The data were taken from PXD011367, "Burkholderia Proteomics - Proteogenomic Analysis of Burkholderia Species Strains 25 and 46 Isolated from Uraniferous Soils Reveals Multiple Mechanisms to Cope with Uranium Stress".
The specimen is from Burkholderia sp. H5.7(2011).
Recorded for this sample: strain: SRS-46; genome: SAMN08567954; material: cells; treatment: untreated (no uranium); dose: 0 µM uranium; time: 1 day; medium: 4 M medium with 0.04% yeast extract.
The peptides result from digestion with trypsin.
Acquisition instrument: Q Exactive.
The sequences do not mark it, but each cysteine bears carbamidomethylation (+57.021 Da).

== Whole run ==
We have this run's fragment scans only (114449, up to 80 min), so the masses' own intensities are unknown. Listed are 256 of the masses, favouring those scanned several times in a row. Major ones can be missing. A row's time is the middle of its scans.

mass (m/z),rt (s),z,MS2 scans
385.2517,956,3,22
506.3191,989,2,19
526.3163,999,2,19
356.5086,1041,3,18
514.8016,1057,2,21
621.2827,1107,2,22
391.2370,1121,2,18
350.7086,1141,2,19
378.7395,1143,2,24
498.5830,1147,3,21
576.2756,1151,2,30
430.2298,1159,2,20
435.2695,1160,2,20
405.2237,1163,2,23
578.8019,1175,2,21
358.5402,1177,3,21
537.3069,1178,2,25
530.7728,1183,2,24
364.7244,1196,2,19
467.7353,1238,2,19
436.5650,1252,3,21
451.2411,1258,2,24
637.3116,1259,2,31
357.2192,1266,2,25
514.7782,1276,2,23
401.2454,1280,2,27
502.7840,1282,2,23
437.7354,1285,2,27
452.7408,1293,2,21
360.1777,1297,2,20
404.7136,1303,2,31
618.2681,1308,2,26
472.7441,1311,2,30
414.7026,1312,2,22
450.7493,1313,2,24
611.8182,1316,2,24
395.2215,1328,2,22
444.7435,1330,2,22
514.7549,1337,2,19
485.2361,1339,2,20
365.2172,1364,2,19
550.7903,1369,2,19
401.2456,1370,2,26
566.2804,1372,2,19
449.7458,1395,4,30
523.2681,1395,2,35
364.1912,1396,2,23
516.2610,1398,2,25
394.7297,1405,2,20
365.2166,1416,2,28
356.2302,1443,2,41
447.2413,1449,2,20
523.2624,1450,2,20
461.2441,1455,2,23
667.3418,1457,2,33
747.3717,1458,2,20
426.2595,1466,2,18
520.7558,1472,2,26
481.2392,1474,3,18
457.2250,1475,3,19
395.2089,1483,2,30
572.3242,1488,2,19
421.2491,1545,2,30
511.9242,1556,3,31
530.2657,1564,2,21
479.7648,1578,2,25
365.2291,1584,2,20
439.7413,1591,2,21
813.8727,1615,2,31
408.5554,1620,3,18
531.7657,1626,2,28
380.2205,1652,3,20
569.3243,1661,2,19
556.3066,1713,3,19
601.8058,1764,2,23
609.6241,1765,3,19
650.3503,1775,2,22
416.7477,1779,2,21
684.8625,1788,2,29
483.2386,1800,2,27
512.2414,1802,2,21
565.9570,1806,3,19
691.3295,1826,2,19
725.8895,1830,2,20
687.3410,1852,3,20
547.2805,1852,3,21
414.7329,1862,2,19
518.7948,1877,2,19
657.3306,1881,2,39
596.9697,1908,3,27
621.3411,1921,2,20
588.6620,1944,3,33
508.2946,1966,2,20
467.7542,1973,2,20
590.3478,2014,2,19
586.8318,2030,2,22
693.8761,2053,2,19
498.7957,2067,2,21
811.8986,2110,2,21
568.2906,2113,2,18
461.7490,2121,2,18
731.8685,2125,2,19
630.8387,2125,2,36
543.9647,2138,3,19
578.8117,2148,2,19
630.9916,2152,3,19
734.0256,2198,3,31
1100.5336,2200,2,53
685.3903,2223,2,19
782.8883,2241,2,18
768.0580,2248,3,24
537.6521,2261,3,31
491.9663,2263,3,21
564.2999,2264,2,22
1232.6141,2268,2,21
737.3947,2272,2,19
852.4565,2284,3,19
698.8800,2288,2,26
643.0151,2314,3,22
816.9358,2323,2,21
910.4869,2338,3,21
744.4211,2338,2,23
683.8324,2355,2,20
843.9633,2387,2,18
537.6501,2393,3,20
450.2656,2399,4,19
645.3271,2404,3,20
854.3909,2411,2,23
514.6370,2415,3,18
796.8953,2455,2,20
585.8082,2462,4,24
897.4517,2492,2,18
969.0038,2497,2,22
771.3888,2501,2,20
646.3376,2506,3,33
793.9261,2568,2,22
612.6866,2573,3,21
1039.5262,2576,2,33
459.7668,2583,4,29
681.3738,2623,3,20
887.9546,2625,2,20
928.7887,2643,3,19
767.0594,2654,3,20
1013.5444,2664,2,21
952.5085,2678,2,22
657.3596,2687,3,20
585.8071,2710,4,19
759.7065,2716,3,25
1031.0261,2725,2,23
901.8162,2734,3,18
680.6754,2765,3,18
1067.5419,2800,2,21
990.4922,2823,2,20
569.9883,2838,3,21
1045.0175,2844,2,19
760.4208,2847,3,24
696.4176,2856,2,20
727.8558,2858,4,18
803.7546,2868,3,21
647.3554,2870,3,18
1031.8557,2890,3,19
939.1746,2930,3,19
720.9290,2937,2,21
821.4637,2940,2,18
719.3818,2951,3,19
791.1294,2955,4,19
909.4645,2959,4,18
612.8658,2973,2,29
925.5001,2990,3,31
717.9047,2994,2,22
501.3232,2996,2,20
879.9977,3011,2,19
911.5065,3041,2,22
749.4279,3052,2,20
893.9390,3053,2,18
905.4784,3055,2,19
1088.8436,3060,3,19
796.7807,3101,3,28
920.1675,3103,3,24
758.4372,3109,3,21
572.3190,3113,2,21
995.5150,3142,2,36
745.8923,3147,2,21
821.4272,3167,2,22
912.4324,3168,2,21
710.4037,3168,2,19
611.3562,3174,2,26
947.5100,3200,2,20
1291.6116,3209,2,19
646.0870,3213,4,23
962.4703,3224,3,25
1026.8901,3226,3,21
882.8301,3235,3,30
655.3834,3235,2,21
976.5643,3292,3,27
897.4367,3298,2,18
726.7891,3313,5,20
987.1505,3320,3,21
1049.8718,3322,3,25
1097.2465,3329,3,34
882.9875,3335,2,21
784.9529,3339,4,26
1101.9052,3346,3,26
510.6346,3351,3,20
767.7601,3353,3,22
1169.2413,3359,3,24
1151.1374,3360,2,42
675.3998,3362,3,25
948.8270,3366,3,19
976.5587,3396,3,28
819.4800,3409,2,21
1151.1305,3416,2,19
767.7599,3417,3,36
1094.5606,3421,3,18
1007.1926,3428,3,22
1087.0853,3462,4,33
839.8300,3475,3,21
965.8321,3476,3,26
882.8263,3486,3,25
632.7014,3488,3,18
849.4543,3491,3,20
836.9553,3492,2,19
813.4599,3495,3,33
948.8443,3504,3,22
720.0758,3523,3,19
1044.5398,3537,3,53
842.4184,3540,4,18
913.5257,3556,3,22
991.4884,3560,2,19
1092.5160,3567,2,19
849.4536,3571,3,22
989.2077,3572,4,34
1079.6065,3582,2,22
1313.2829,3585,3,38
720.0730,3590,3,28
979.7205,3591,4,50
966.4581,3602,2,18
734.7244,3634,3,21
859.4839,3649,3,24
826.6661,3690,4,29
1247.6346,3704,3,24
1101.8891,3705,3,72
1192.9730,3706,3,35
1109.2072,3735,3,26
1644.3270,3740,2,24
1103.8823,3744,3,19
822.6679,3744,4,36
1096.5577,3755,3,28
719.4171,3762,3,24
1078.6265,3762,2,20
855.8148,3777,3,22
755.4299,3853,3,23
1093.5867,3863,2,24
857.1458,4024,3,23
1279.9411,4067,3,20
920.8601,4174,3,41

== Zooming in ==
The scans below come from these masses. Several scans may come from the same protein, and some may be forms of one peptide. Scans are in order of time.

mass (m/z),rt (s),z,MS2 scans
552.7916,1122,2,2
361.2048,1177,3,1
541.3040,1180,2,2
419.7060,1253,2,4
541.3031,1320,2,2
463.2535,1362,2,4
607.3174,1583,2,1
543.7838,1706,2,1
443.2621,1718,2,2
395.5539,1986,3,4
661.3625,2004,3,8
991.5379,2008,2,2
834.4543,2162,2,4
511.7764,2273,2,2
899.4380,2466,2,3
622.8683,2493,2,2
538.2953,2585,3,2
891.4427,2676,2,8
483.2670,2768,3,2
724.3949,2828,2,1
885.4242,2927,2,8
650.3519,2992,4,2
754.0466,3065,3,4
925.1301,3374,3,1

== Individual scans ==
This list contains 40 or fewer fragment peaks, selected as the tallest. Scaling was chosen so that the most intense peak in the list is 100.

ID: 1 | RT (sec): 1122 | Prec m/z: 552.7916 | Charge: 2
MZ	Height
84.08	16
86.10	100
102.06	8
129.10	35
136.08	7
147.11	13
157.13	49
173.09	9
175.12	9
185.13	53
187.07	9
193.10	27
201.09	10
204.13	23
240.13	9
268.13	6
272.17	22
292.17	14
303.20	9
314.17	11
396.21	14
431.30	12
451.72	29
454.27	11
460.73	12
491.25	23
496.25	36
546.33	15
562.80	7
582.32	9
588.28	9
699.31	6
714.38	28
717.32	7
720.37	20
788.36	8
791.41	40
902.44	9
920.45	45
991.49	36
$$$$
Annotation: no ion series assigned
Top hit: no reliable match

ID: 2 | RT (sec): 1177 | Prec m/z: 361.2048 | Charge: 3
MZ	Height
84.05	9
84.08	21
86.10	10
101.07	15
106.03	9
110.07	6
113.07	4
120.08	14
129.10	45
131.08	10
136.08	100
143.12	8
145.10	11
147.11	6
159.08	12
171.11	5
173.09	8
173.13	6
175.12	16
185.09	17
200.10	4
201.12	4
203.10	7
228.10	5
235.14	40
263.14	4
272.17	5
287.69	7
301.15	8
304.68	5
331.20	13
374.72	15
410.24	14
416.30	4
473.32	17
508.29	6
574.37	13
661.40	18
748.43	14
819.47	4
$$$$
Annotation: {"175.12": "y1 +R", "416.30": "y3 +IK", "473.32": "y4 +G", "574.37": "y5 +T", "287.69": "y5++", "661.40": "y6 +S", "331.20": "y6++", "748.43": "y7 +S", "374.72": "y7++", "819.47": "y8 +A", "410.24": "y8++", "263.14": "b2 +YV", "235.14": "a2", "131.08": "internal-AS-CO", "143.12": "internal-VA-CO", "159.08": "internal-AS", "171.11": "internal-VA", "84.08": "Imm-K-NH3", "86.10": "Imm-L/I", "136.08": "Imm-Y"}
Top hit: YVASSTGIKR 99%

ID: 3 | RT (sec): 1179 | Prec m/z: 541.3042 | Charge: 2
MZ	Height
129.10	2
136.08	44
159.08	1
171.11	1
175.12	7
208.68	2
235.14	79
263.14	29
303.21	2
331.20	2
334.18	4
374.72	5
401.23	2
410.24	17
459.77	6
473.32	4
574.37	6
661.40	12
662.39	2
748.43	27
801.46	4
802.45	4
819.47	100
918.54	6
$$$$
Same neutral mass as scan 2, at another charge and at about the same time. The peaks in common include that scan's y4, y5, y6, y6++, y7, y7++, y8 and y8++.
Annotation: {"175.12": "y1 +R", "303.21": "y2 +K", "473.32": "y4 +GI", "574.37": "y5 +T", "661.40": "y6 +S", "331.20": "y6++", "748.43": "y7 +S", "374.72": "y7++", "819.47": "y8 +A", "410.24": "y8++", "918.54": "y9 +V", "459.77": "y9++", "263.14": "b2 +YV", "334.18": "b3 +A", "801.46": "y8-H2O", "401.23": "y8-H2O++", "235.14": "a2", "159.08": "internal-AS", "171.11": "internal-VA", "136.08": "Imm-Y"}
Top hit: YVASSTGIKR 99%

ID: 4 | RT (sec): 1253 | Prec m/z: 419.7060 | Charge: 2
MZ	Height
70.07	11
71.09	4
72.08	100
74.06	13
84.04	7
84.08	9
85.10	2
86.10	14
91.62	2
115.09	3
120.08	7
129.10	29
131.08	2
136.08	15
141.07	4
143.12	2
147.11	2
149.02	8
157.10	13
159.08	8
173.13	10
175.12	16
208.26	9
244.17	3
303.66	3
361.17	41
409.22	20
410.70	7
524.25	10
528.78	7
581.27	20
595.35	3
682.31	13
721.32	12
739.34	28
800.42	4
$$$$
Annotation: {"175.12": "y1 +R", "409.22": "y3 +SF", "581.27": "y5 +DG", "682.31": "y6 +T", "739.34": "y7 +G", "157.10": "b2 +VG", "721.32": "y7-H2O", "361.17": "y7-H2O++", "129.10": "a2", "410.70": "precursor-H2O++", "131.08": "internal-GT-CO", "141.07": "internal-GT-H2O", "159.08": "internal-GT", "72.08": "Imm-V", "74.06": "Imm-T", "120.08": "Imm-F"}
Top hit: VGTDGSFR 75% / VGTGDSFR 5%

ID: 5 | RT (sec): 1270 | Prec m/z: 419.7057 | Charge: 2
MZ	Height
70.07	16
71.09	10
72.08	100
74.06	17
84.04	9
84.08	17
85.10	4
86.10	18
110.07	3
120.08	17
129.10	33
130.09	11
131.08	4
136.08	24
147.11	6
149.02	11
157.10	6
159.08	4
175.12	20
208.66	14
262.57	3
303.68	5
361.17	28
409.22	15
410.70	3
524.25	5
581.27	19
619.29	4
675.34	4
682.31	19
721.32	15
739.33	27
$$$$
Annotation: {"175.12": "y1 +R", "409.22": "y3 +SF", "581.27": "y5 +DG", "682.31": "y6 +T", "739.33": "y7 +G", "157.10": "b2 +VG", "721.32": "y7-H2O", "361.17": "y7-H2O++", "129.10": "a2", "410.70": "precursor-H2O++", "131.08": "internal-GT-CO", "159.08": "internal-GT", "72.08": "Imm-V", "74.06": "Imm-T", "120.08": "Imm-F"}
Top hit: VGTDGSFR 80%

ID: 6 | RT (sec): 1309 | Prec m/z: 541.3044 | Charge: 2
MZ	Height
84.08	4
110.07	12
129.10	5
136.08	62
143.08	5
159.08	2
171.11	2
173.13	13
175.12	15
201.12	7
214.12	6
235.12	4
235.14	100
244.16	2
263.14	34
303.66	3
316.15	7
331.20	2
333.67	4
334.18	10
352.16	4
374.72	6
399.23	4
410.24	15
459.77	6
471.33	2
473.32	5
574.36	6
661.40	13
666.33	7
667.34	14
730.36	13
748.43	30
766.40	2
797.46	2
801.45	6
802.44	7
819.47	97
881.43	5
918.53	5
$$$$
The same precursor as scan 3, but 2 min later. Shared peaks include scan 3's y5, y6, y6++, y7, y7++, y8, y8++ and y9++.
Annotation: {"175.12": "y1 +R", "473.32": "y4 +GIK", "574.36": "y5 +T", "661.40": "y6 +S", "331.20": "y6++", "748.43": "y7 +S", "374.72": "y7++", "819.47": "y8 +A", "410.24": "y8++", "459.77": "y9++ +V", "263.14": "b2 +YV", "334.18": "b3 +A", "801.45": "y8-H2O", "802.44": "y8-NH3", "235.14": "a2", "159.08": "internal-AS", "171.11": "internal-VA", "84.08": "Imm-K-NH3", "136.08": "Imm-Y"}
Top hit: YVASSTGIKR 99%

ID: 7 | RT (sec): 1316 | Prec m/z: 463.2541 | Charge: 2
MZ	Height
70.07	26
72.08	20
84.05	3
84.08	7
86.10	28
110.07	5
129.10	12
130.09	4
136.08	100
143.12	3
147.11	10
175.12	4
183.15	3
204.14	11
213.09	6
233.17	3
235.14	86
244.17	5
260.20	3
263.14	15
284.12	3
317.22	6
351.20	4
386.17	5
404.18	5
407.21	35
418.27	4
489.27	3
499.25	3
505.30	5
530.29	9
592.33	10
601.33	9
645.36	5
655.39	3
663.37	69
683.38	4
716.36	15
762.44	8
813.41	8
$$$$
Compared with scan 2, this peptide measures about 156.10 Da lighter. Recurring here: scan 2's b2. Shifted by that mass: scan 2's y3 to 260.20 (y2 here), y4 to 317.22 (y3 here), y5 to 418.27 (y4 here), y6 to 505.30 (y5 here), y7 to 592.33 (y6 here).
Annotation: {"147.11": "y1 +K", "260.20": "y2 +I", "317.22": "y3 +G", "418.27": "y4 +T", "505.30": "y5 +S", "592.33": "y6 +S", "663.37": "y7 +A", "762.44": "y8 +V", "263.14": "b2 +YV", "129.10": "y1-H2O", "130.09": "y1-NH3", "645.36": "y7-H2O", "235.14": "a2", "72.08": "Imm-V", "84.08": "Imm-K-NH3", "86.10": "Imm-L/I", "136.08": "Imm-Y"}
Top hit: YVASSTGIK 99%
Probably co-isolated: LPDAPQGTK (2+, m/z 463.75): y5 530.29, y6 601.33, y7 716.36, y8 813.41

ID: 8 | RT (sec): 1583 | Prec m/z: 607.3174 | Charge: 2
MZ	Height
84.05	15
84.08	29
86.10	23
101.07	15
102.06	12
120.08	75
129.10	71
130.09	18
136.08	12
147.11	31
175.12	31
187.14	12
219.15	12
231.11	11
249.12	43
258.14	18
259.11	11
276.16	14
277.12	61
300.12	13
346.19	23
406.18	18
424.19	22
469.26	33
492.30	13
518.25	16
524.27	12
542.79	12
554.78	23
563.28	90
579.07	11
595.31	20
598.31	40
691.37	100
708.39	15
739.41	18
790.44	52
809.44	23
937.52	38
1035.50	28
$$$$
Annotation: {"175.12": "y1 +R", "563.28": "y5", "691.37": "y6 +K", "346.19": "y6++", "790.44": "y7 +V", "937.52": "y8 +F", "469.26": "y8++", "542.79": "y9++ +F", "277.12": "b2 +EF", "424.19": "b3 +F", "259.11": "b2-H2O", "406.18": "b3-H2O", "102.06": "a1", "249.12": "a2", "598.31": "precursor-H2O++", "84.05": "Imm-E-H2O", "84.08": "Imm-K-NH3", "120.08": "Imm-F"}
Top hit: EFFVKGETTR 99%

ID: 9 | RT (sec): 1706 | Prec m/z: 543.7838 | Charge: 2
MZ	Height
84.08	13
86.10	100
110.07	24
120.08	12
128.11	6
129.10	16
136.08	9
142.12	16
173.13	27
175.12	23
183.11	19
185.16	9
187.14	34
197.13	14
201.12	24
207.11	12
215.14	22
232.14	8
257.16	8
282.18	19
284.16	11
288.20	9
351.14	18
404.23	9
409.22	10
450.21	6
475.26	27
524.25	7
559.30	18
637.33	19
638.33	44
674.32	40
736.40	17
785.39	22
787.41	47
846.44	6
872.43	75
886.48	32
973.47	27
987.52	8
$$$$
Annotation: {"175.12": "y1 +R", "404.23": "y3 +TQ", "475.26": "y4 +A", "638.33": "y5 +Y", "785.39": "y6 +F", "872.43": "y7 +S", "973.47": "y8 +T", "215.14": "b2 +IT", "197.13": "b2-H2O", "284.16": "b3-H2O", "187.14": "a2", "86.10": "Imm-L/I", "120.08": "Imm-F", "136.08": "Imm-Y"}
Top hit: ITSFYATQR 99%

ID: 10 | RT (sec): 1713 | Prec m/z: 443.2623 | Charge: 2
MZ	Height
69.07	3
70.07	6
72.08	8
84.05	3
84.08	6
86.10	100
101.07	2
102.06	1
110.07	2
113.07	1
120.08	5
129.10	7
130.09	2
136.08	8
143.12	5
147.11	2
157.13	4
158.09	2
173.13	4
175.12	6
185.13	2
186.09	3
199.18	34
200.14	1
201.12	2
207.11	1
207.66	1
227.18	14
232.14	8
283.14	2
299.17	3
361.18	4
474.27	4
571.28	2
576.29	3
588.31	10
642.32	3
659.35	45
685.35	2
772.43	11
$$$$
Annotation: {"175.12": "y1 +R", "232.14": "y2 +G", "361.18": "y3 +E", "474.27": "y4 +L", "588.31": "y5 +N", "659.35": "y6 +A", "772.43": "y7 +L", "227.18": "b2 +IL", "158.09": "y1-NH3", "571.28": "y5-NH3", "642.32": "y6-NH3", "199.18": "a2", "157.13": "internal-LA-CO", "185.13": "internal-LA", "186.09": "internal-AN", "299.17": "internal-LAN", "84.05": "Imm-E-H2O", "86.10": "Imm-L/I", "102.06": "Imm-E"}
Top hit: ILANLEGR 99%

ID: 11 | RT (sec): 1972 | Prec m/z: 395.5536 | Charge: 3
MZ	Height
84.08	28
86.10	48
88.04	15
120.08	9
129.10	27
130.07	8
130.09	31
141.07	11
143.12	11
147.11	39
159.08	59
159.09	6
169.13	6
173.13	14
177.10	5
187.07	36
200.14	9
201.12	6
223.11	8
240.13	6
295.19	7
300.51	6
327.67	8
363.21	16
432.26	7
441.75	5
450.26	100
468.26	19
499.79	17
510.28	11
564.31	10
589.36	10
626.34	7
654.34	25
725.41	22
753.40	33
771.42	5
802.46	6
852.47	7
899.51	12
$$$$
Annotation: {"147.11": "y1 +K", "432.26": "y3 +WV", "802.46": "y6 +VRD", "899.51": "y7 +P", "450.26": "y7++", "300.51": "y7+++", "499.79": "y8++ +V", "187.07": "b2 +DA", "129.10": "y1-H2O", "130.09": "y1-NH3", "441.75": "y7-NH3++", "88.04": "a1", "159.08": "a2", "468.26": "internal-PVRD", "654.34": "internal-PVRDW", "753.40": "internal-PVRDWV", "84.08": "Imm-K-NH3", "159.09": "Imm-W"}
Top hit: DAVPVRDWVK 99%

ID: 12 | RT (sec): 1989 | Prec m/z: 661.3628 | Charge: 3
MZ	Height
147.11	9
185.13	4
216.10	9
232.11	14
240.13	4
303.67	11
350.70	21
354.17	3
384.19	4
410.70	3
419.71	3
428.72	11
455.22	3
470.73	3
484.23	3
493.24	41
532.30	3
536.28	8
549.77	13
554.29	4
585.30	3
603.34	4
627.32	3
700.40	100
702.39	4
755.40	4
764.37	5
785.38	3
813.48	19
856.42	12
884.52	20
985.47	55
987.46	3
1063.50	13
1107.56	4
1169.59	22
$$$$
Annotation: {"147.11": "y1 +K", "603.34": "y6", "700.40": "y7 +P", "350.70": "y7++", "813.48": "y8 +I", "884.52": "y9 +A", "627.32": "b6", "785.38": "b8 +TG", "856.42": "b9 +A", "428.72": "b9++", "985.47": "b10 +E", "493.24": "b10++", "549.77": "b11++ +I", "1169.59": "b12 +A", "585.30": "b12++", "384.19": "b8-H2O++", "419.71": "b9-H2O++", "484.23": "b10-H2O++", "185.13": "internal-IA", "216.10": "internal-NT", "240.13": "internal-PAA", "354.17": "internal-PAAN", "455.22": "internal-PAANT", "554.29": "internal-PAANTV"}
Top hit: TGRNPTTGAEIAIPAANTVK 99%

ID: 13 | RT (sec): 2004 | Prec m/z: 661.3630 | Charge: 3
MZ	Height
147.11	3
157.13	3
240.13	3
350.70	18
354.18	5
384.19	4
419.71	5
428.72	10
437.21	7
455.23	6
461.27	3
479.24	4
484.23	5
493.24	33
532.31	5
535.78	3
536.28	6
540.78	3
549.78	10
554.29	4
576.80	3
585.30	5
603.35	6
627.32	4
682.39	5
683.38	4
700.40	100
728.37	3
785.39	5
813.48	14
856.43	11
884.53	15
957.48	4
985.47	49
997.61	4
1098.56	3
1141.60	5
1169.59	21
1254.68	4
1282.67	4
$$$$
Same precursor as scan 12 and at about the same time. Recurring here: that scan's b12, b12++, y1, y6, y7, y7++, y8 and y9.
Annotation: {"147.11": "y1 +K", "461.27": "y4 +NTV", "532.31": "y5 +A", "603.35": "y6 +A", "700.40": "y7 +P", "350.70": "y7++", "813.48": "y8 +I", "884.53": "y9 +A", "997.61": "y10 +I", "627.32": "b6", "728.37": "b7 +T", "785.39": "b8 +G", "856.43": "b9 +A", "428.72": "b9++", "985.47": "b10 +E", "493.24": "b10++", "1098.56": "b11 +I", "549.78": "b11++", "1169.59": "b12 +A", "585.30": "b12++", "1282.67": "b13 +I", "682.39": "y7-H2O", "683.38": "y7-NH3", "384.19": "b8-H2O++", "419.71": "b9-H2O++", "484.23": "b10-H2O++", "540.78": "b11-H2O++", "957.48": "a10", "1141.60": "a12", "1254.68": "a13", "240.13": "internal-PAA", "354.18": "internal-PAAN", "455.23": "internal-PAANT", "554.29": "internal-PAANTV"}
Top hit: TGRNPTTGAEIAIPAANTVK 99%

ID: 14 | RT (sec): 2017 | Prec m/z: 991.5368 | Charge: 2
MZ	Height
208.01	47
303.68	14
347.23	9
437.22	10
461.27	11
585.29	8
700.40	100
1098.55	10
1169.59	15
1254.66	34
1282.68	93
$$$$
The same neutral mass as scan 12, in a different charge state and at about the same time. The peaks in common include that scan's b12, b12++ and y7.
Annotation: {"347.23": "y3 +TVK", "461.27": "y4 +N", "700.40": "y7 +PAA", "1098.55": "b11", "1169.59": "b12 +A", "585.29": "b12++", "1282.68": "b13 +I"}
Top hit: TGRNPTTGAEIAIPAANTVK 90%

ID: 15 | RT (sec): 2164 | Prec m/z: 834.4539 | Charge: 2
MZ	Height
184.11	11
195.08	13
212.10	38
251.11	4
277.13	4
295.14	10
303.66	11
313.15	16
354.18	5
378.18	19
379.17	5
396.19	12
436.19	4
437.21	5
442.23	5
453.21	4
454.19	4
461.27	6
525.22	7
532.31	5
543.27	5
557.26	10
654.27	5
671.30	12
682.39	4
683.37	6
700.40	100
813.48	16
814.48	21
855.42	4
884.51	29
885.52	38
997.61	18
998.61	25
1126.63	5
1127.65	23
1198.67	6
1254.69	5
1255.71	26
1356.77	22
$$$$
Compared with scan 14, this peptide measures about 314.17 Da lighter. The peaks in common include scan 14's y4 and y7. Shifted by that mass: that scan's b12 to 855.42 (b9 here).
Annotation: {"461.27": "y4", "532.31": "y5 +A", "700.40": "y7 +PA", "813.48": "y8 +I", "884.51": "y9 +A", "997.61": "y10 +I", "1126.63": "y11 +E", "1254.69": "y13 +GA", "212.10": "b2 +NP", "313.15": "b3 +T", "671.30": "b7", "855.42": "b9 +IA", "682.39": "y7-H2O", "683.37": "y7-NH3", "195.08": "b2-NH3", "295.14": "b3-H2O", "396.19": "b4-H2O", "453.21": "b5-H2O", "454.19": "b5-NH3", "525.22": "b6-NH3", "654.27": "b7-NH3", "184.11": "a2", "354.18": "internal-PAAN", "557.26": "internal-PTTGAE"}
Top hit: NPTTGAEIAIPAANTVK 99%

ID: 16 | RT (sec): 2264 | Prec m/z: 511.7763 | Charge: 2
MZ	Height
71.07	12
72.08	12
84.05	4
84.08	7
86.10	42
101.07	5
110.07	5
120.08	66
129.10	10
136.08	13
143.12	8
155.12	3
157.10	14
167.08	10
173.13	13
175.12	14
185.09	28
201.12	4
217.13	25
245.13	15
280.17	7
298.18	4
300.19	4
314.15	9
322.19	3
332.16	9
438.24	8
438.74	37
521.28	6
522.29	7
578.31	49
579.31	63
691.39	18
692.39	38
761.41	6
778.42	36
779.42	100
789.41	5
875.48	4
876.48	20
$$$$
Annotation: {"175.12": "y1 +R", "322.19": "y2 +F", "521.28": "y4 +AQ", "578.31": "y5 +G", "691.39": "y6 +I", "778.42": "y7 +S", "875.48": "y8 +P", "438.24": "y8++", "245.13": "b2 +FP", "332.16": "b3 +S", "314.15": "b3-H2O", "217.13": "a2", "157.10": "internal-PS-CO", "167.08": "internal-PS-H2O", "173.13": "internal-SI-CO", "185.09": "internal-PS", "201.12": "internal-SI", "280.17": "internal-PSI-H2O", "298.18": "internal-PSI", "84.05": "Imm-Q-NH3", "86.10": "Imm-L/I", "101.07": "Imm-Q", "120.08": "Imm-F"}
Top hit: FPSIGAQFR 99%

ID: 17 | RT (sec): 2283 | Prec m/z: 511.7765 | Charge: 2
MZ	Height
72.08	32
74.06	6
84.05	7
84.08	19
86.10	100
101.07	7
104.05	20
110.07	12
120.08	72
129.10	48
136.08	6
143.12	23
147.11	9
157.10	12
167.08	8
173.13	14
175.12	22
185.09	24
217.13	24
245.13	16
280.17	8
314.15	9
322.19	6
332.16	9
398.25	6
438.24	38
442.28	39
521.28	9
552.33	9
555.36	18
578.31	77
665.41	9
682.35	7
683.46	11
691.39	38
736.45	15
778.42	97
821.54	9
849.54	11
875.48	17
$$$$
Same precursor as scan 16 and at about the same time. Shared peaks include that scan's y1, y2, y4, y5, y6, y7, y8 and y8++.
Annotation: {"175.12": "y1 +R", "322.19": "y2 +F", "521.28": "y4 +AQ", "578.31": "y5 +G", "691.39": "y6 +I", "778.42": "y7 +S", "875.48": "y8 +P", "438.24": "y8++", "245.13": "b2 +FP", "332.16": "b3 +S", "314.15": "b3-H2O", "217.13": "a2", "157.10": "internal-PS-CO", "167.08": "internal-PS-H2O", "185.09": "internal-PS", "84.05": "Imm-Q-NH3", "86.10": "Imm-L/I", "101.07": "Imm-Q", "120.08": "Imm-F"}
Top hit: FPSIGAQFR 99%

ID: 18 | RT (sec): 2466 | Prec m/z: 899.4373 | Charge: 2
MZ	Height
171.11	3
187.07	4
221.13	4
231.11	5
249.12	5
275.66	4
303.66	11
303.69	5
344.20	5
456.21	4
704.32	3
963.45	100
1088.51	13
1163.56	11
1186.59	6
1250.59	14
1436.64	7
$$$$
Annotation: {"963.45": "y8", "1163.56": "y10 +SI", "1250.59": "y11 +S", "1436.64": "y13 +GE", "249.12": "b2 +FT", "231.11": "b2-H2O", "344.20": "b3-H2O", "704.32": "b7-H2O", "221.13": "a2", "171.11": "internal-IG", "187.07": "internal-GE"}
Top hit: FTIGESSIPETSLM[+15.9949]NR 90%

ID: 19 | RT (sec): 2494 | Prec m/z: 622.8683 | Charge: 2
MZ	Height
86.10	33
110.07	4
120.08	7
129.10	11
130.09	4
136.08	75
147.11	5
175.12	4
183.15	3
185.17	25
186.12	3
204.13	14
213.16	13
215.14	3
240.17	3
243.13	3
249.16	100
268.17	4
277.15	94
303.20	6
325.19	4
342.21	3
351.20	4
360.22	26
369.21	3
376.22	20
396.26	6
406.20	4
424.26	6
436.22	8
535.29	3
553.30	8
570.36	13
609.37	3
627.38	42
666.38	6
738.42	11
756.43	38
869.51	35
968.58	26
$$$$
Annotation: {"147.11": "y1 +K", "204.13": "y2 +G", "303.20": "y3 +V", "360.22": "y4 +G", "570.36": "y6 +PI", "627.38": "y7 +G", "756.43": "y8 +E", "869.51": "y9 +I", "968.58": "y10 +V", "277.15": "b2 +YL", "376.22": "b3 +V", "129.10": "y1-H2O", "130.09": "y1-NH3", "186.12": "y2-H2O", "738.42": "y8-H2O", "249.16": "a2", "185.17": "internal-LV-CO", "213.16": "internal-LV", "215.14": "internal-IE-CO", "243.13": "internal-IE", "268.17": "internal-GPI", "325.19": "internal-GPIG", "342.21": "internal-VIE", "424.26": "internal-PIGVG", "86.10": "Imm-L/I", "136.08": "Imm-Y"}
Top hit: YLVIEGPIGVGK 99%

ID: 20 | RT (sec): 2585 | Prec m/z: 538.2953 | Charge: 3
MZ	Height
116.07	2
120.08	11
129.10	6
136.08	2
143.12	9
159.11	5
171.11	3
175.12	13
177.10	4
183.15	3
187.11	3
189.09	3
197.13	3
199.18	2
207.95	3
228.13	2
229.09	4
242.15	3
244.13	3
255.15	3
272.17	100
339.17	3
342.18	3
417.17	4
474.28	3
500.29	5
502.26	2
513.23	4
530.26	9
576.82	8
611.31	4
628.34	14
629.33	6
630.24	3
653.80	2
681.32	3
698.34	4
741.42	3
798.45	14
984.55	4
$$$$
Annotation: {"175.12": "y1 +R", "272.17": "y2 +P", "500.29": "y4 +LD", "628.34": "y5 +Q", "741.42": "y6 +L", "798.45": "y7 +G", "984.55": "y9 +SV", "189.09": "b2 +ST", "417.17": "b4 +NN", "530.26": "b5 +L", "255.15": "y2-NH3", "513.23": "b5-NH3", "611.31": "b6-H2O", "698.34": "b7-H2O", "502.26": "a5", "143.12": "internal-GL-CO", "159.11": "internal-VS-CO", "171.11": "internal-GL", "187.11": "internal-VS", "228.13": "internal-NL", "229.09": "internal-NN", "242.15": "internal-LQ", "244.13": "internal-SVG", "342.18": "internal-NNL"}
Top hit: STNNLVSVGLQLDPR 99%

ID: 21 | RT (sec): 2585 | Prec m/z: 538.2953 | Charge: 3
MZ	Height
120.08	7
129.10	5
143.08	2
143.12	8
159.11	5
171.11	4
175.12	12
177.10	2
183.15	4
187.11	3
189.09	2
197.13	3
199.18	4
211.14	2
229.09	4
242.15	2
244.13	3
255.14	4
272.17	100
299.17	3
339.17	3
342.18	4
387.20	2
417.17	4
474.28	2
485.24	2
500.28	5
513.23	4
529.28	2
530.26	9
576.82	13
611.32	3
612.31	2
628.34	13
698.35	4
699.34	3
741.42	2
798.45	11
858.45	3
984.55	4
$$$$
Same precursor as scan 20 and at about the same time. Recurring here: scan 20's b5, y1, y2, y4, y5, y6, y7 and y9.
Annotation: {"175.12": "y1 +R", "272.17": "y2 +P", "387.20": "y3 +D", "500.28": "y4 +L", "628.34": "y5 +Q", "741.42": "y6 +L", "798.45": "y7 +G", "984.55": "y9 +SV", "189.09": "b2 +ST", "417.17": "b4 +NN", "530.26": "b5 +L", "255.14": "y2-NH3", "513.23": "b5-NH3", "611.32": "b6-H2O", "698.35": "b7-H2O", "143.12": "internal-GL-CO", "159.11": "internal-VS-CO", "171.11": "internal-GL", "187.11": "internal-VS", "229.09": "internal-NN", "242.15": "internal-LQ", "244.13": "internal-SVG", "299.17": "internal-GLQ", "342.18": "internal-NNL"}
Top hit: STNNLVSVGLQLDPR 99%

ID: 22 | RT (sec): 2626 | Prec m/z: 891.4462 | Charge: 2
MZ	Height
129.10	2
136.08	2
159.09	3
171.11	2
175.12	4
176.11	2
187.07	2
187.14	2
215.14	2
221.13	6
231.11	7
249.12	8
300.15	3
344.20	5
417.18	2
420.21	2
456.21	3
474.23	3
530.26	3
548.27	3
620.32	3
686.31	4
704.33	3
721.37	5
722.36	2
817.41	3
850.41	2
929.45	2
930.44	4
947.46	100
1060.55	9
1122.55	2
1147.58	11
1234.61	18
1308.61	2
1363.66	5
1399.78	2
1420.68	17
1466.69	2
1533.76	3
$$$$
Compared with scan 18, this peptide measures about 15.98 Da lighter. Recurring here: scan 18's b2. Moved by the same mass: that scan's y8 to 947.46, y10 to 1147.58, y11 to 1234.61, y13 to 1420.68.
Annotation: {"175.12": "y1 +R", "420.21": "y3 +MN", "620.32": "y5 +SL", "721.37": "y6 +T", "850.41": "y7 +E", "947.46": "y8 +P", "474.23": "y8++", "1060.55": "y9 +I", "1147.58": "y10 +S", "1234.61": "y11 +S", "1363.66": "y12 +E", "1420.68": "y13 +G", "1533.76": "y14 +I", "249.12": "b2 +FT", "548.27": "b5 +IGE", "929.45": "y8-H2O", "930.44": "y8-NH3", "231.11": "b2-H2O", "344.20": "b3-H2O", "530.26": "b5-H2O", "704.33": "b7-H2O", "817.41": "b8-H2O", "221.13": "a2", "171.11": "internal-IG", "187.07": "internal-GE", "187.14": "internal-TI-CO", "215.14": "internal-TI", "300.15": "internal-IGE"}
Top hit: FTIGESSIPETSLMNR 99%

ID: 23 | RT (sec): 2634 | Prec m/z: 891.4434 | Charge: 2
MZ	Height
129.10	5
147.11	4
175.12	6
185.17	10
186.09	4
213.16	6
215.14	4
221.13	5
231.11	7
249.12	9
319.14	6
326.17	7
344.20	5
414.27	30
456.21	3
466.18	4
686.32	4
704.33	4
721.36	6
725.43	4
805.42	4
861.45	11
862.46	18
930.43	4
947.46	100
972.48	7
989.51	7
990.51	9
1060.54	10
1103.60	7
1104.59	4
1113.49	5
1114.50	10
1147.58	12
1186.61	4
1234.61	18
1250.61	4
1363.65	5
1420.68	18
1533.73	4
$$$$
Same precursor as scan 22 and at about the same time. Recurring here: that scan's y1, y6, y8, y9, y10, y11, y12 and y13.
Annotation: {"175.12": "y1 +R", "721.36": "y6", "947.46": "y8 +PE", "1060.54": "y9 +I", "1147.58": "y10 +S", "1234.61": "y11 +S", "1363.65": "y12 +E", "1420.68": "y13 +G", "249.12": "b2 +FT", "930.43": "y8-NH3", "231.11": "b2-H2O", "344.20": "b3-H2O", "704.33": "b7-H2O", "221.13": "a2", "215.14": "internal-TI"}
Top hit: FTIGESSIPETSLMNR 99%

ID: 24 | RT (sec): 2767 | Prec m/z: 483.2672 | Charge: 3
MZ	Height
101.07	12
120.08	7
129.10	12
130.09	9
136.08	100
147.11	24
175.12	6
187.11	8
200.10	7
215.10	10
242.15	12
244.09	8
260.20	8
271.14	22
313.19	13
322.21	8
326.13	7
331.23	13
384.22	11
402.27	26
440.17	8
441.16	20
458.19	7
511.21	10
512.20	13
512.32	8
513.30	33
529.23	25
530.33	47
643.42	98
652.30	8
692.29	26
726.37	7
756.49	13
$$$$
Annotation: {"147.11": "y1 +K", "260.20": "y2 +I", "331.23": "y3 +A", "402.27": "y4 +A", "530.33": "y5 +Q", "643.42": "y6 +L", "322.21": "y6++", "756.49": "y7 +L", "244.09": "b2 +QD", "458.19": "b4 +VD", "529.23": "b5 +A", "692.29": "b6 +Y", "129.10": "y1-H2O", "130.09": "y1-NH3", "513.30": "y5-NH3", "326.13": "b3-NH3", "440.17": "b4-H2O", "441.16": "b4-NH3", "511.21": "b5-H2O", "512.20": "b5-NH3", "101.07": "a1", "187.11": "internal-DV-CO", "200.10": "internal-QA", "215.10": "internal-DV", "242.15": "internal-LQ", "271.14": "internal-QAA", "313.19": "internal-LQA", "384.22": "internal-LQAA", "136.08": "Imm-Y"}
Top hit: QDVDAYLLQAAIK 99%

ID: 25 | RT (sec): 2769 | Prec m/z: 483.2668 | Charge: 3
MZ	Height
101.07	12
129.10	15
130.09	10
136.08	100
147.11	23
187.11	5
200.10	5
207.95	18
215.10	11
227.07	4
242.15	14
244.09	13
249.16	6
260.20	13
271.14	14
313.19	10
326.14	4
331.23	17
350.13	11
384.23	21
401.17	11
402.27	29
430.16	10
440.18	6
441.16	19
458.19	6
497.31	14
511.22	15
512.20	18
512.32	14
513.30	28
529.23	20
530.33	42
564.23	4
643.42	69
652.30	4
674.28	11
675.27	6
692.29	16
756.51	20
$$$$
Same precursor as scan 24 and at about the same time. The peaks in common include that scan's b6, y1, y2, y3, y4, y5, y6 and y7.
Annotation: {"147.11": "y1 +K", "260.20": "y2 +I", "331.23": "y3 +A", "402.27": "y4 +A", "530.33": "y5 +Q", "643.42": "y6 +L", "756.51": "y7 +L", "244.09": "b2 +QD", "458.19": "b4 +VD", "529.23": "b5 +A", "692.29": "b6 +Y", "129.10": "y1-H2O", "130.09": "y1-NH3", "513.30": "y5-NH3", "227.07": "b2-NH3", "326.14": "b3-NH3", "440.18": "b4-H2O", "441.16": "b4-NH3", "511.22": "b5-H2O", "512.20": "b5-NH3", "674.28": "b6-H2O", "675.27": "b6-NH3", "101.07": "a1", "187.11": "internal-DV-CO", "200.10": "internal-QA", "215.10": "internal-DV", "242.15": "internal-LQ", "271.14": "internal-QAA", "313.19": "internal-LQA", "350.13": "internal-DAY", "384.23": "internal-LQAA", "401.17": "internal-DVDA", "136.08": "Imm-Y"}
Top hit: QDVDAYLLQAAIK 99%

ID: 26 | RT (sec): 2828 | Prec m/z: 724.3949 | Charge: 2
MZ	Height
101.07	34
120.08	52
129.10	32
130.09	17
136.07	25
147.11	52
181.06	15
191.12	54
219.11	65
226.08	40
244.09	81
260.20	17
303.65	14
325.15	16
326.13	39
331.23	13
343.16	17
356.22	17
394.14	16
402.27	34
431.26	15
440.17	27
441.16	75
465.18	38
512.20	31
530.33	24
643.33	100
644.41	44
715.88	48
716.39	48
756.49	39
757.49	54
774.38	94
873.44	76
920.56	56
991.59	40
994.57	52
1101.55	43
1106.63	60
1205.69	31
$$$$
Same neutral mass as scan 25, in a different charge state. Recurring here: scan 25's b2, y1, y2, y3, y4, y5 and y7.
Annotation: {"147.11": "y1 +K", "260.20": "y2 +I", "331.23": "y3 +A", "402.27": "y4 +A", "530.33": "y5 +Q", "756.49": "y7 +LL", "244.09": "b2 +QD", "343.16": "b3 +V", "129.10": "y1-H2O", "130.09": "y1-NH3", "226.08": "b2-H2O", "325.15": "b3-H2O", "326.13": "b3-NH3", "440.17": "b4-H2O", "441.16": "b4-NH3", "512.20": "b5-NH3", "101.07": "a1", "715.88": "precursor-NH3++", "136.07": "Imm-Y", "716.39": "precursor-NH3++ 13C"}
Top hit: QDVDAYLLQAAIK 99%

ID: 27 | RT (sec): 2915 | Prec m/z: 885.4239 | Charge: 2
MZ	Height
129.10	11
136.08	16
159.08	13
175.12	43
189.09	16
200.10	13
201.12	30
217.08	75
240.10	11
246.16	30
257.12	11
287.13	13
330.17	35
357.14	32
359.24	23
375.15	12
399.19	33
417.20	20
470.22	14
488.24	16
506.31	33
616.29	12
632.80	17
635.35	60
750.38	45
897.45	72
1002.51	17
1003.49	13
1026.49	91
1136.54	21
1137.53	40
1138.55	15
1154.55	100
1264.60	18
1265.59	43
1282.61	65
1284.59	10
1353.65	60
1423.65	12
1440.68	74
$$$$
Annotation: {"175.12": "y1 +R", "246.16": "y2 +A", "359.24": "y3 +L", "506.31": "y4 +F", "635.35": "y5 +E", "750.38": "y6 +D", "897.45": "y7 +F", "1026.49": "y8 +E", "1154.55": "y9 +Q", "1282.61": "y10 +Q", "1353.65": "y11 +A", "1440.68": "y12 +S", "217.08": "b2 +TD", "330.17": "b3 +I", "417.20": "b4 +S", "488.24": "b5 +A", "616.29": "b6 +Q", "1136.54": "y9-H2O", "1137.53": "y9-NH3", "1264.60": "y10-H2O", "1265.59": "y10-NH3", "632.80": "y10-H2O++", "1423.65": "y12-NH3", "399.19": "b4-H2O", "470.22": "b5-H2O", "189.09": "a2", "159.08": "internal-SA", "200.10": "internal-AQ", "201.12": "internal-IS", "257.12": "internal-QQ", "287.13": "internal-SAQ"}
Top hit: TDISAQQEFDEFLAR 99%

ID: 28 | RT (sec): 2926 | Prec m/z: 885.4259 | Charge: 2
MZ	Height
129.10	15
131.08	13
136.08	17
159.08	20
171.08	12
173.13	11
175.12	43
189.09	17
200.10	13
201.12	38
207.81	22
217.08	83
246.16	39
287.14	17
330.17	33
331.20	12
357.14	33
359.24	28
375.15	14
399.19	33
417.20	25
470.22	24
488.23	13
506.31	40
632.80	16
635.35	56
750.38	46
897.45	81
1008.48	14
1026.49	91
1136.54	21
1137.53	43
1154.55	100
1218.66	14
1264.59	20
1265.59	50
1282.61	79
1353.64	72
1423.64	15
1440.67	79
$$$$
The same precursor as scan 27 and at about the same time. The peaks in common include that scan's y5, y6, y7, y8, y9, y10, y11 and y12.
Annotation: {"175.12": "y1 +R", "246.16": "y2 +A", "359.24": "y3 +L", "506.31": "y4 +F", "635.35": "y5 +E", "750.38": "y6 +D", "897.45": "y7 +F", "1026.49": "y8 +E", "1154.55": "y9 +Q", "1282.61": "y10 +Q", "1353.64": "y11 +A", "1440.67": "y12 +S", "217.08": "b2 +TD", "330.17": "b3 +I", "417.20": "b4 +S", "488.23": "b5 +A", "1008.48": "y8-H2O", "1136.54": "y9-H2O", "1137.53": "y9-NH3", "1264.59": "y10-H2O", "1265.59": "y10-NH3", "632.80": "y10-H2O++", "1423.64": "y12-NH3", "399.19": "b4-H2O", "470.22": "b5-H2O", "189.09": "a2", "131.08": "internal-SA-CO", "159.08": "internal-SA", "173.13": "internal-IS-CO", "200.10": "internal-AQ", "201.12": "internal-IS", "287.14": "internal-SAQ"}
Top hit: TDISAQQEFDEFLAR 99%

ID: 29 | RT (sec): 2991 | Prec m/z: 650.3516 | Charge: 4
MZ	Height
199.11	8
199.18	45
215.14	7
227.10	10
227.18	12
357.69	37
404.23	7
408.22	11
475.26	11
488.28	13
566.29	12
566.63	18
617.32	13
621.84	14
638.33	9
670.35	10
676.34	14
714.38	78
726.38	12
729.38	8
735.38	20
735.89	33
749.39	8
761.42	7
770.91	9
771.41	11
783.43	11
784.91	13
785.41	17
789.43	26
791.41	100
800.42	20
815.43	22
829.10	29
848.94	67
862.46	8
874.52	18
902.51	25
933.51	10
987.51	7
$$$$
Compared with scan 9, this peptide measures about 1511.82 Da heavier. Recurring here: scan 9's y3, y4 and y5.
Annotation: {"404.23": "y3 +TQR", "475.26": "y4 +A", "638.33": "y5 +Y", "621.84": "y10++", "735.89": "y12++ +LD", "800.42": "y13++ +E", "848.94": "y14++ +P", "566.29": "y14+++", "729.38": "y18+++", "791.41": "y20+++ +AD", "829.10": "y21+++ +I", "227.18": "b2 +II", "789.43": "b7", "902.51": "b8 +I", "771.41": "b7-H2O", "670.35": "b12-NH3++", "199.18": "a2", "199.11": "internal-PE-CO", "215.14": "internal-IT", "227.10": "internal-PE"}
Top hit: IIADRYGIPELDRITSFYATQR 99%

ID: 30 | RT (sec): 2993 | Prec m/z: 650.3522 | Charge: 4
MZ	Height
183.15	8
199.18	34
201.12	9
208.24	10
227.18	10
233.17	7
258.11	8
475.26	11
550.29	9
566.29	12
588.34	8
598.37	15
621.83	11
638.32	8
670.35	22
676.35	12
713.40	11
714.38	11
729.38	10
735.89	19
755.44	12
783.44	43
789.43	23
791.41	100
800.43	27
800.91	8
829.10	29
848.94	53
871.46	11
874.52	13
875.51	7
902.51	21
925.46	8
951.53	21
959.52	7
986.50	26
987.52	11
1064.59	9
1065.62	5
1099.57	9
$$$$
Same precursor as scan 29 and at about the same time. Recurring here: scan 29's y5, y10++, y12++, y14++, y14+++, y18+++, y20+++ and y21+++.
Annotation: {"475.26": "y4", "638.32": "y5 +Y", "621.83": "y10++", "735.89": "y12++ +LD", "848.94": "y14++ +PE", "566.29": "y14+++", "729.38": "y18+++", "791.41": "y20+++ +AD", "829.10": "y21+++ +I", "227.18": "b2 +II", "789.43": "b7", "902.51": "b8 +I", "670.35": "b12-NH3++", "199.18": "a2", "874.52": "a8"}
Top hit: IIADRYGIPELDRITSFYATQR 90%

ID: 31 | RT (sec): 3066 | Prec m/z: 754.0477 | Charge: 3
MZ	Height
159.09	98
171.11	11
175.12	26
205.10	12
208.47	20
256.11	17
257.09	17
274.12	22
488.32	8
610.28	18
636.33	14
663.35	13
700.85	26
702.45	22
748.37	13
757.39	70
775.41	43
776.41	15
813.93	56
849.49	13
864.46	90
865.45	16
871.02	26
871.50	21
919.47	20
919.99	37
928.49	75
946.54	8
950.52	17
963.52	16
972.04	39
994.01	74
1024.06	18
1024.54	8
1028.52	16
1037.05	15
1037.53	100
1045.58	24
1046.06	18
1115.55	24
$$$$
Annotation: {"175.12": "y1 +R", "775.41": "y6", "1115.55": "y9 +PQD", "636.33": "y10++ +R", "700.85": "y11++ +E", "757.39": "y12++ +L", "813.93": "y13++ +L", "864.46": "y14++ +T", "928.49": "y15++ +Q", "994.01": "y16++ +M", "1037.53": "y17++ +S", "274.12": "b2 +WS", "919.99": "y15-NH3++", "1028.52": "y17-H2O++", "256.11": "b2-H2O", "748.37": "precursor-NH3+++", "159.09": "Imm-W"}
Top hit: WSMQTLLERPQDNPFLER 99%

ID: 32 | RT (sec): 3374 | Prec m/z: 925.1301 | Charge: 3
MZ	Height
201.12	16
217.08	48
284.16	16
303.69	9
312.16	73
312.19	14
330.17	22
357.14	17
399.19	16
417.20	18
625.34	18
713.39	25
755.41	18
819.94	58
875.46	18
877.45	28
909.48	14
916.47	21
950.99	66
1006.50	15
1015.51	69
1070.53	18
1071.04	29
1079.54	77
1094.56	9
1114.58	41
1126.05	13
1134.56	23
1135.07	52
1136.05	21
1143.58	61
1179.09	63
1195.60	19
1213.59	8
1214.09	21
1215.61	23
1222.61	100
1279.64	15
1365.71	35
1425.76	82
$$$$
Relative to scan 28, this peptide measures about 1003.53 Da heavier. The peaks in common include that scan's b2, b3 and b4.
Annotation: {"875.46": "y8", "625.34": "y11++ +ARF", "755.41": "y13++ +FL", "819.94": "y14++ +E", "877.45": "y15++ +D", "950.99": "y16++ +F", "1015.51": "y17++ +E", "1079.54": "y18++ +Q", "1143.58": "y19++ +Q", "1179.09": "y20++ +A", "1222.61": "y21++ +S", "217.08": "b2 +TD", "330.17": "b3 +I", "417.20": "b4 +S", "1006.50": "y17-H2O++", "1070.53": "y18-H2O++", "1071.04": "y18-NH3++", "1134.56": "y19-H2O++", "1135.07": "y19-NH3++", "1213.59": "y21-H2O++", "1214.09": "y21-NH3++", "312.16": "b3-H2O", "399.19": "b4-H2O", "201.12": "internal-IS"}
Top hit: TDISAQQEFDEFLARFPSIGAQFR 99%

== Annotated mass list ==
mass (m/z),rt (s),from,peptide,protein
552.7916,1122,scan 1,unassigned,-
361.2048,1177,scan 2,YVASSTGIKR,FAD-dependent oxidoreductase (A0AAQ0JKJ3)
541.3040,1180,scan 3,YVASSTGIKR,FAD-dependent oxidoreductase (A0AAQ0JKJ3)
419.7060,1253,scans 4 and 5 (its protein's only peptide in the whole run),VGTDGSFR (uncertain),"tfdC, if the peptide is right (rests on one peptide)"
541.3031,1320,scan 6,YVASSTGIKR,FAD-dependent oxidoreductase (A0AAQ0JKJ3)
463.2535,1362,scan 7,YVASSTGIK,FAD-dependent oxidoreductase (A0AAQ0JKJ3)
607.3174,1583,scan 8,EFFVKGETTR,Deoxynucleoside kinase (A0A1I0ILE5)
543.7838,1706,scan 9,ITSFYATQR,FAD-dependent oxidoreductase (A0AAQ0JKJ3)
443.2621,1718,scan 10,ILANLEGR,Phage tail protein (A0A1B4PNU0)
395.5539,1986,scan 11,DAVPVRDWVK,FAD-dependent oxidoreductase (A0AAQ0JKJ3)
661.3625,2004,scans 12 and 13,TGRNPTTGAEIAIPAANTVK,HU family DNA-binding protein (A0ABM6NX39)
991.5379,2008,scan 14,TGRNPTTGAEIAIPAANTVK,HU family DNA-binding protein (A0ABM6NX39)
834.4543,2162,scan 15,NPTTGAEIAIPAANTVK,HU family DNA-binding protein (A0ABM6NX39)
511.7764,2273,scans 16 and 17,FPSIGAQFR,a variant or close relative of FAD-dependent oxidoreductase (A0AAQ0JKJ3)
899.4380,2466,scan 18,FTIGESSIPETSLM[+15.9949]NR,FAD-dependent oxidoreductase (A0AAQ0JKJ3)
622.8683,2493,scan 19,YLVIEGPIGVGK,Deoxynucleoside kinase (A0A1I0ILE5)
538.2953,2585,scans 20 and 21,STNNLVSVGLQLDPR,FAD-dependent oxidoreductase (A0AAQ0JKJ3)
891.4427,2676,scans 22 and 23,FTIGESSIPETSLMNR,FAD-dependent oxidoreductase (A0AAQ0JKJ3)
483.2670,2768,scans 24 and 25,QDVDAYLLQAAIK,FAD-dependent oxidoreductase (A0AAQ0JKJ3)
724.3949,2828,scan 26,QDVDAYLLQAAIK,FAD-dependent oxidoreductase (A0AAQ0JKJ3)
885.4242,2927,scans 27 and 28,TDISAQQEFDEFLAR,FAD-dependent oxidoreductase (A0AAQ0JKJ3)
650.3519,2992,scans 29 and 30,IIADRYGIPELDRITSFYATQR,FAD-dependent oxidoreductase (A0AAQ0JKJ3)
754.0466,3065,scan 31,WSMQTLLERPQDNPFLER,Deoxynucleoside kinase (A0A1I0ILE5)
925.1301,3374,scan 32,TDISAQQEFDEFLARFPSIGAQFR,a variant or close relative of FAD-dependent oxidoreductase (A0AAQ0JKJ3)

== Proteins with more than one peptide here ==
- Scans 2, 3, 6, 7, 9, 11, 16, 17, 18, 20, 21, 22, 23, 24, 25, 26, 27, 28, 29, 30 and 32: 11 peptides of FAD-dependent oxidoreductase (DPR02_10520, A0AAQ0JKJ3, Burkholderia cepacia) or of its close relatives.
- Scans 8, 19 and 31: 3 peptides of Deoxynucleoside kinase (JAO13_13010, A0A1I0ILE5, Burkholderia cepacia). These scans cover residues 19-30, 41-58 and 219-228 of its 228 residues.
- Scans 12, 13, 14 and 15: 2 peptides of HU family DNA-binding protein (CO711_18645, A0ABM6NX39, Burkholderia cepacia). These scans cover residues 59-78 of its 92 residues.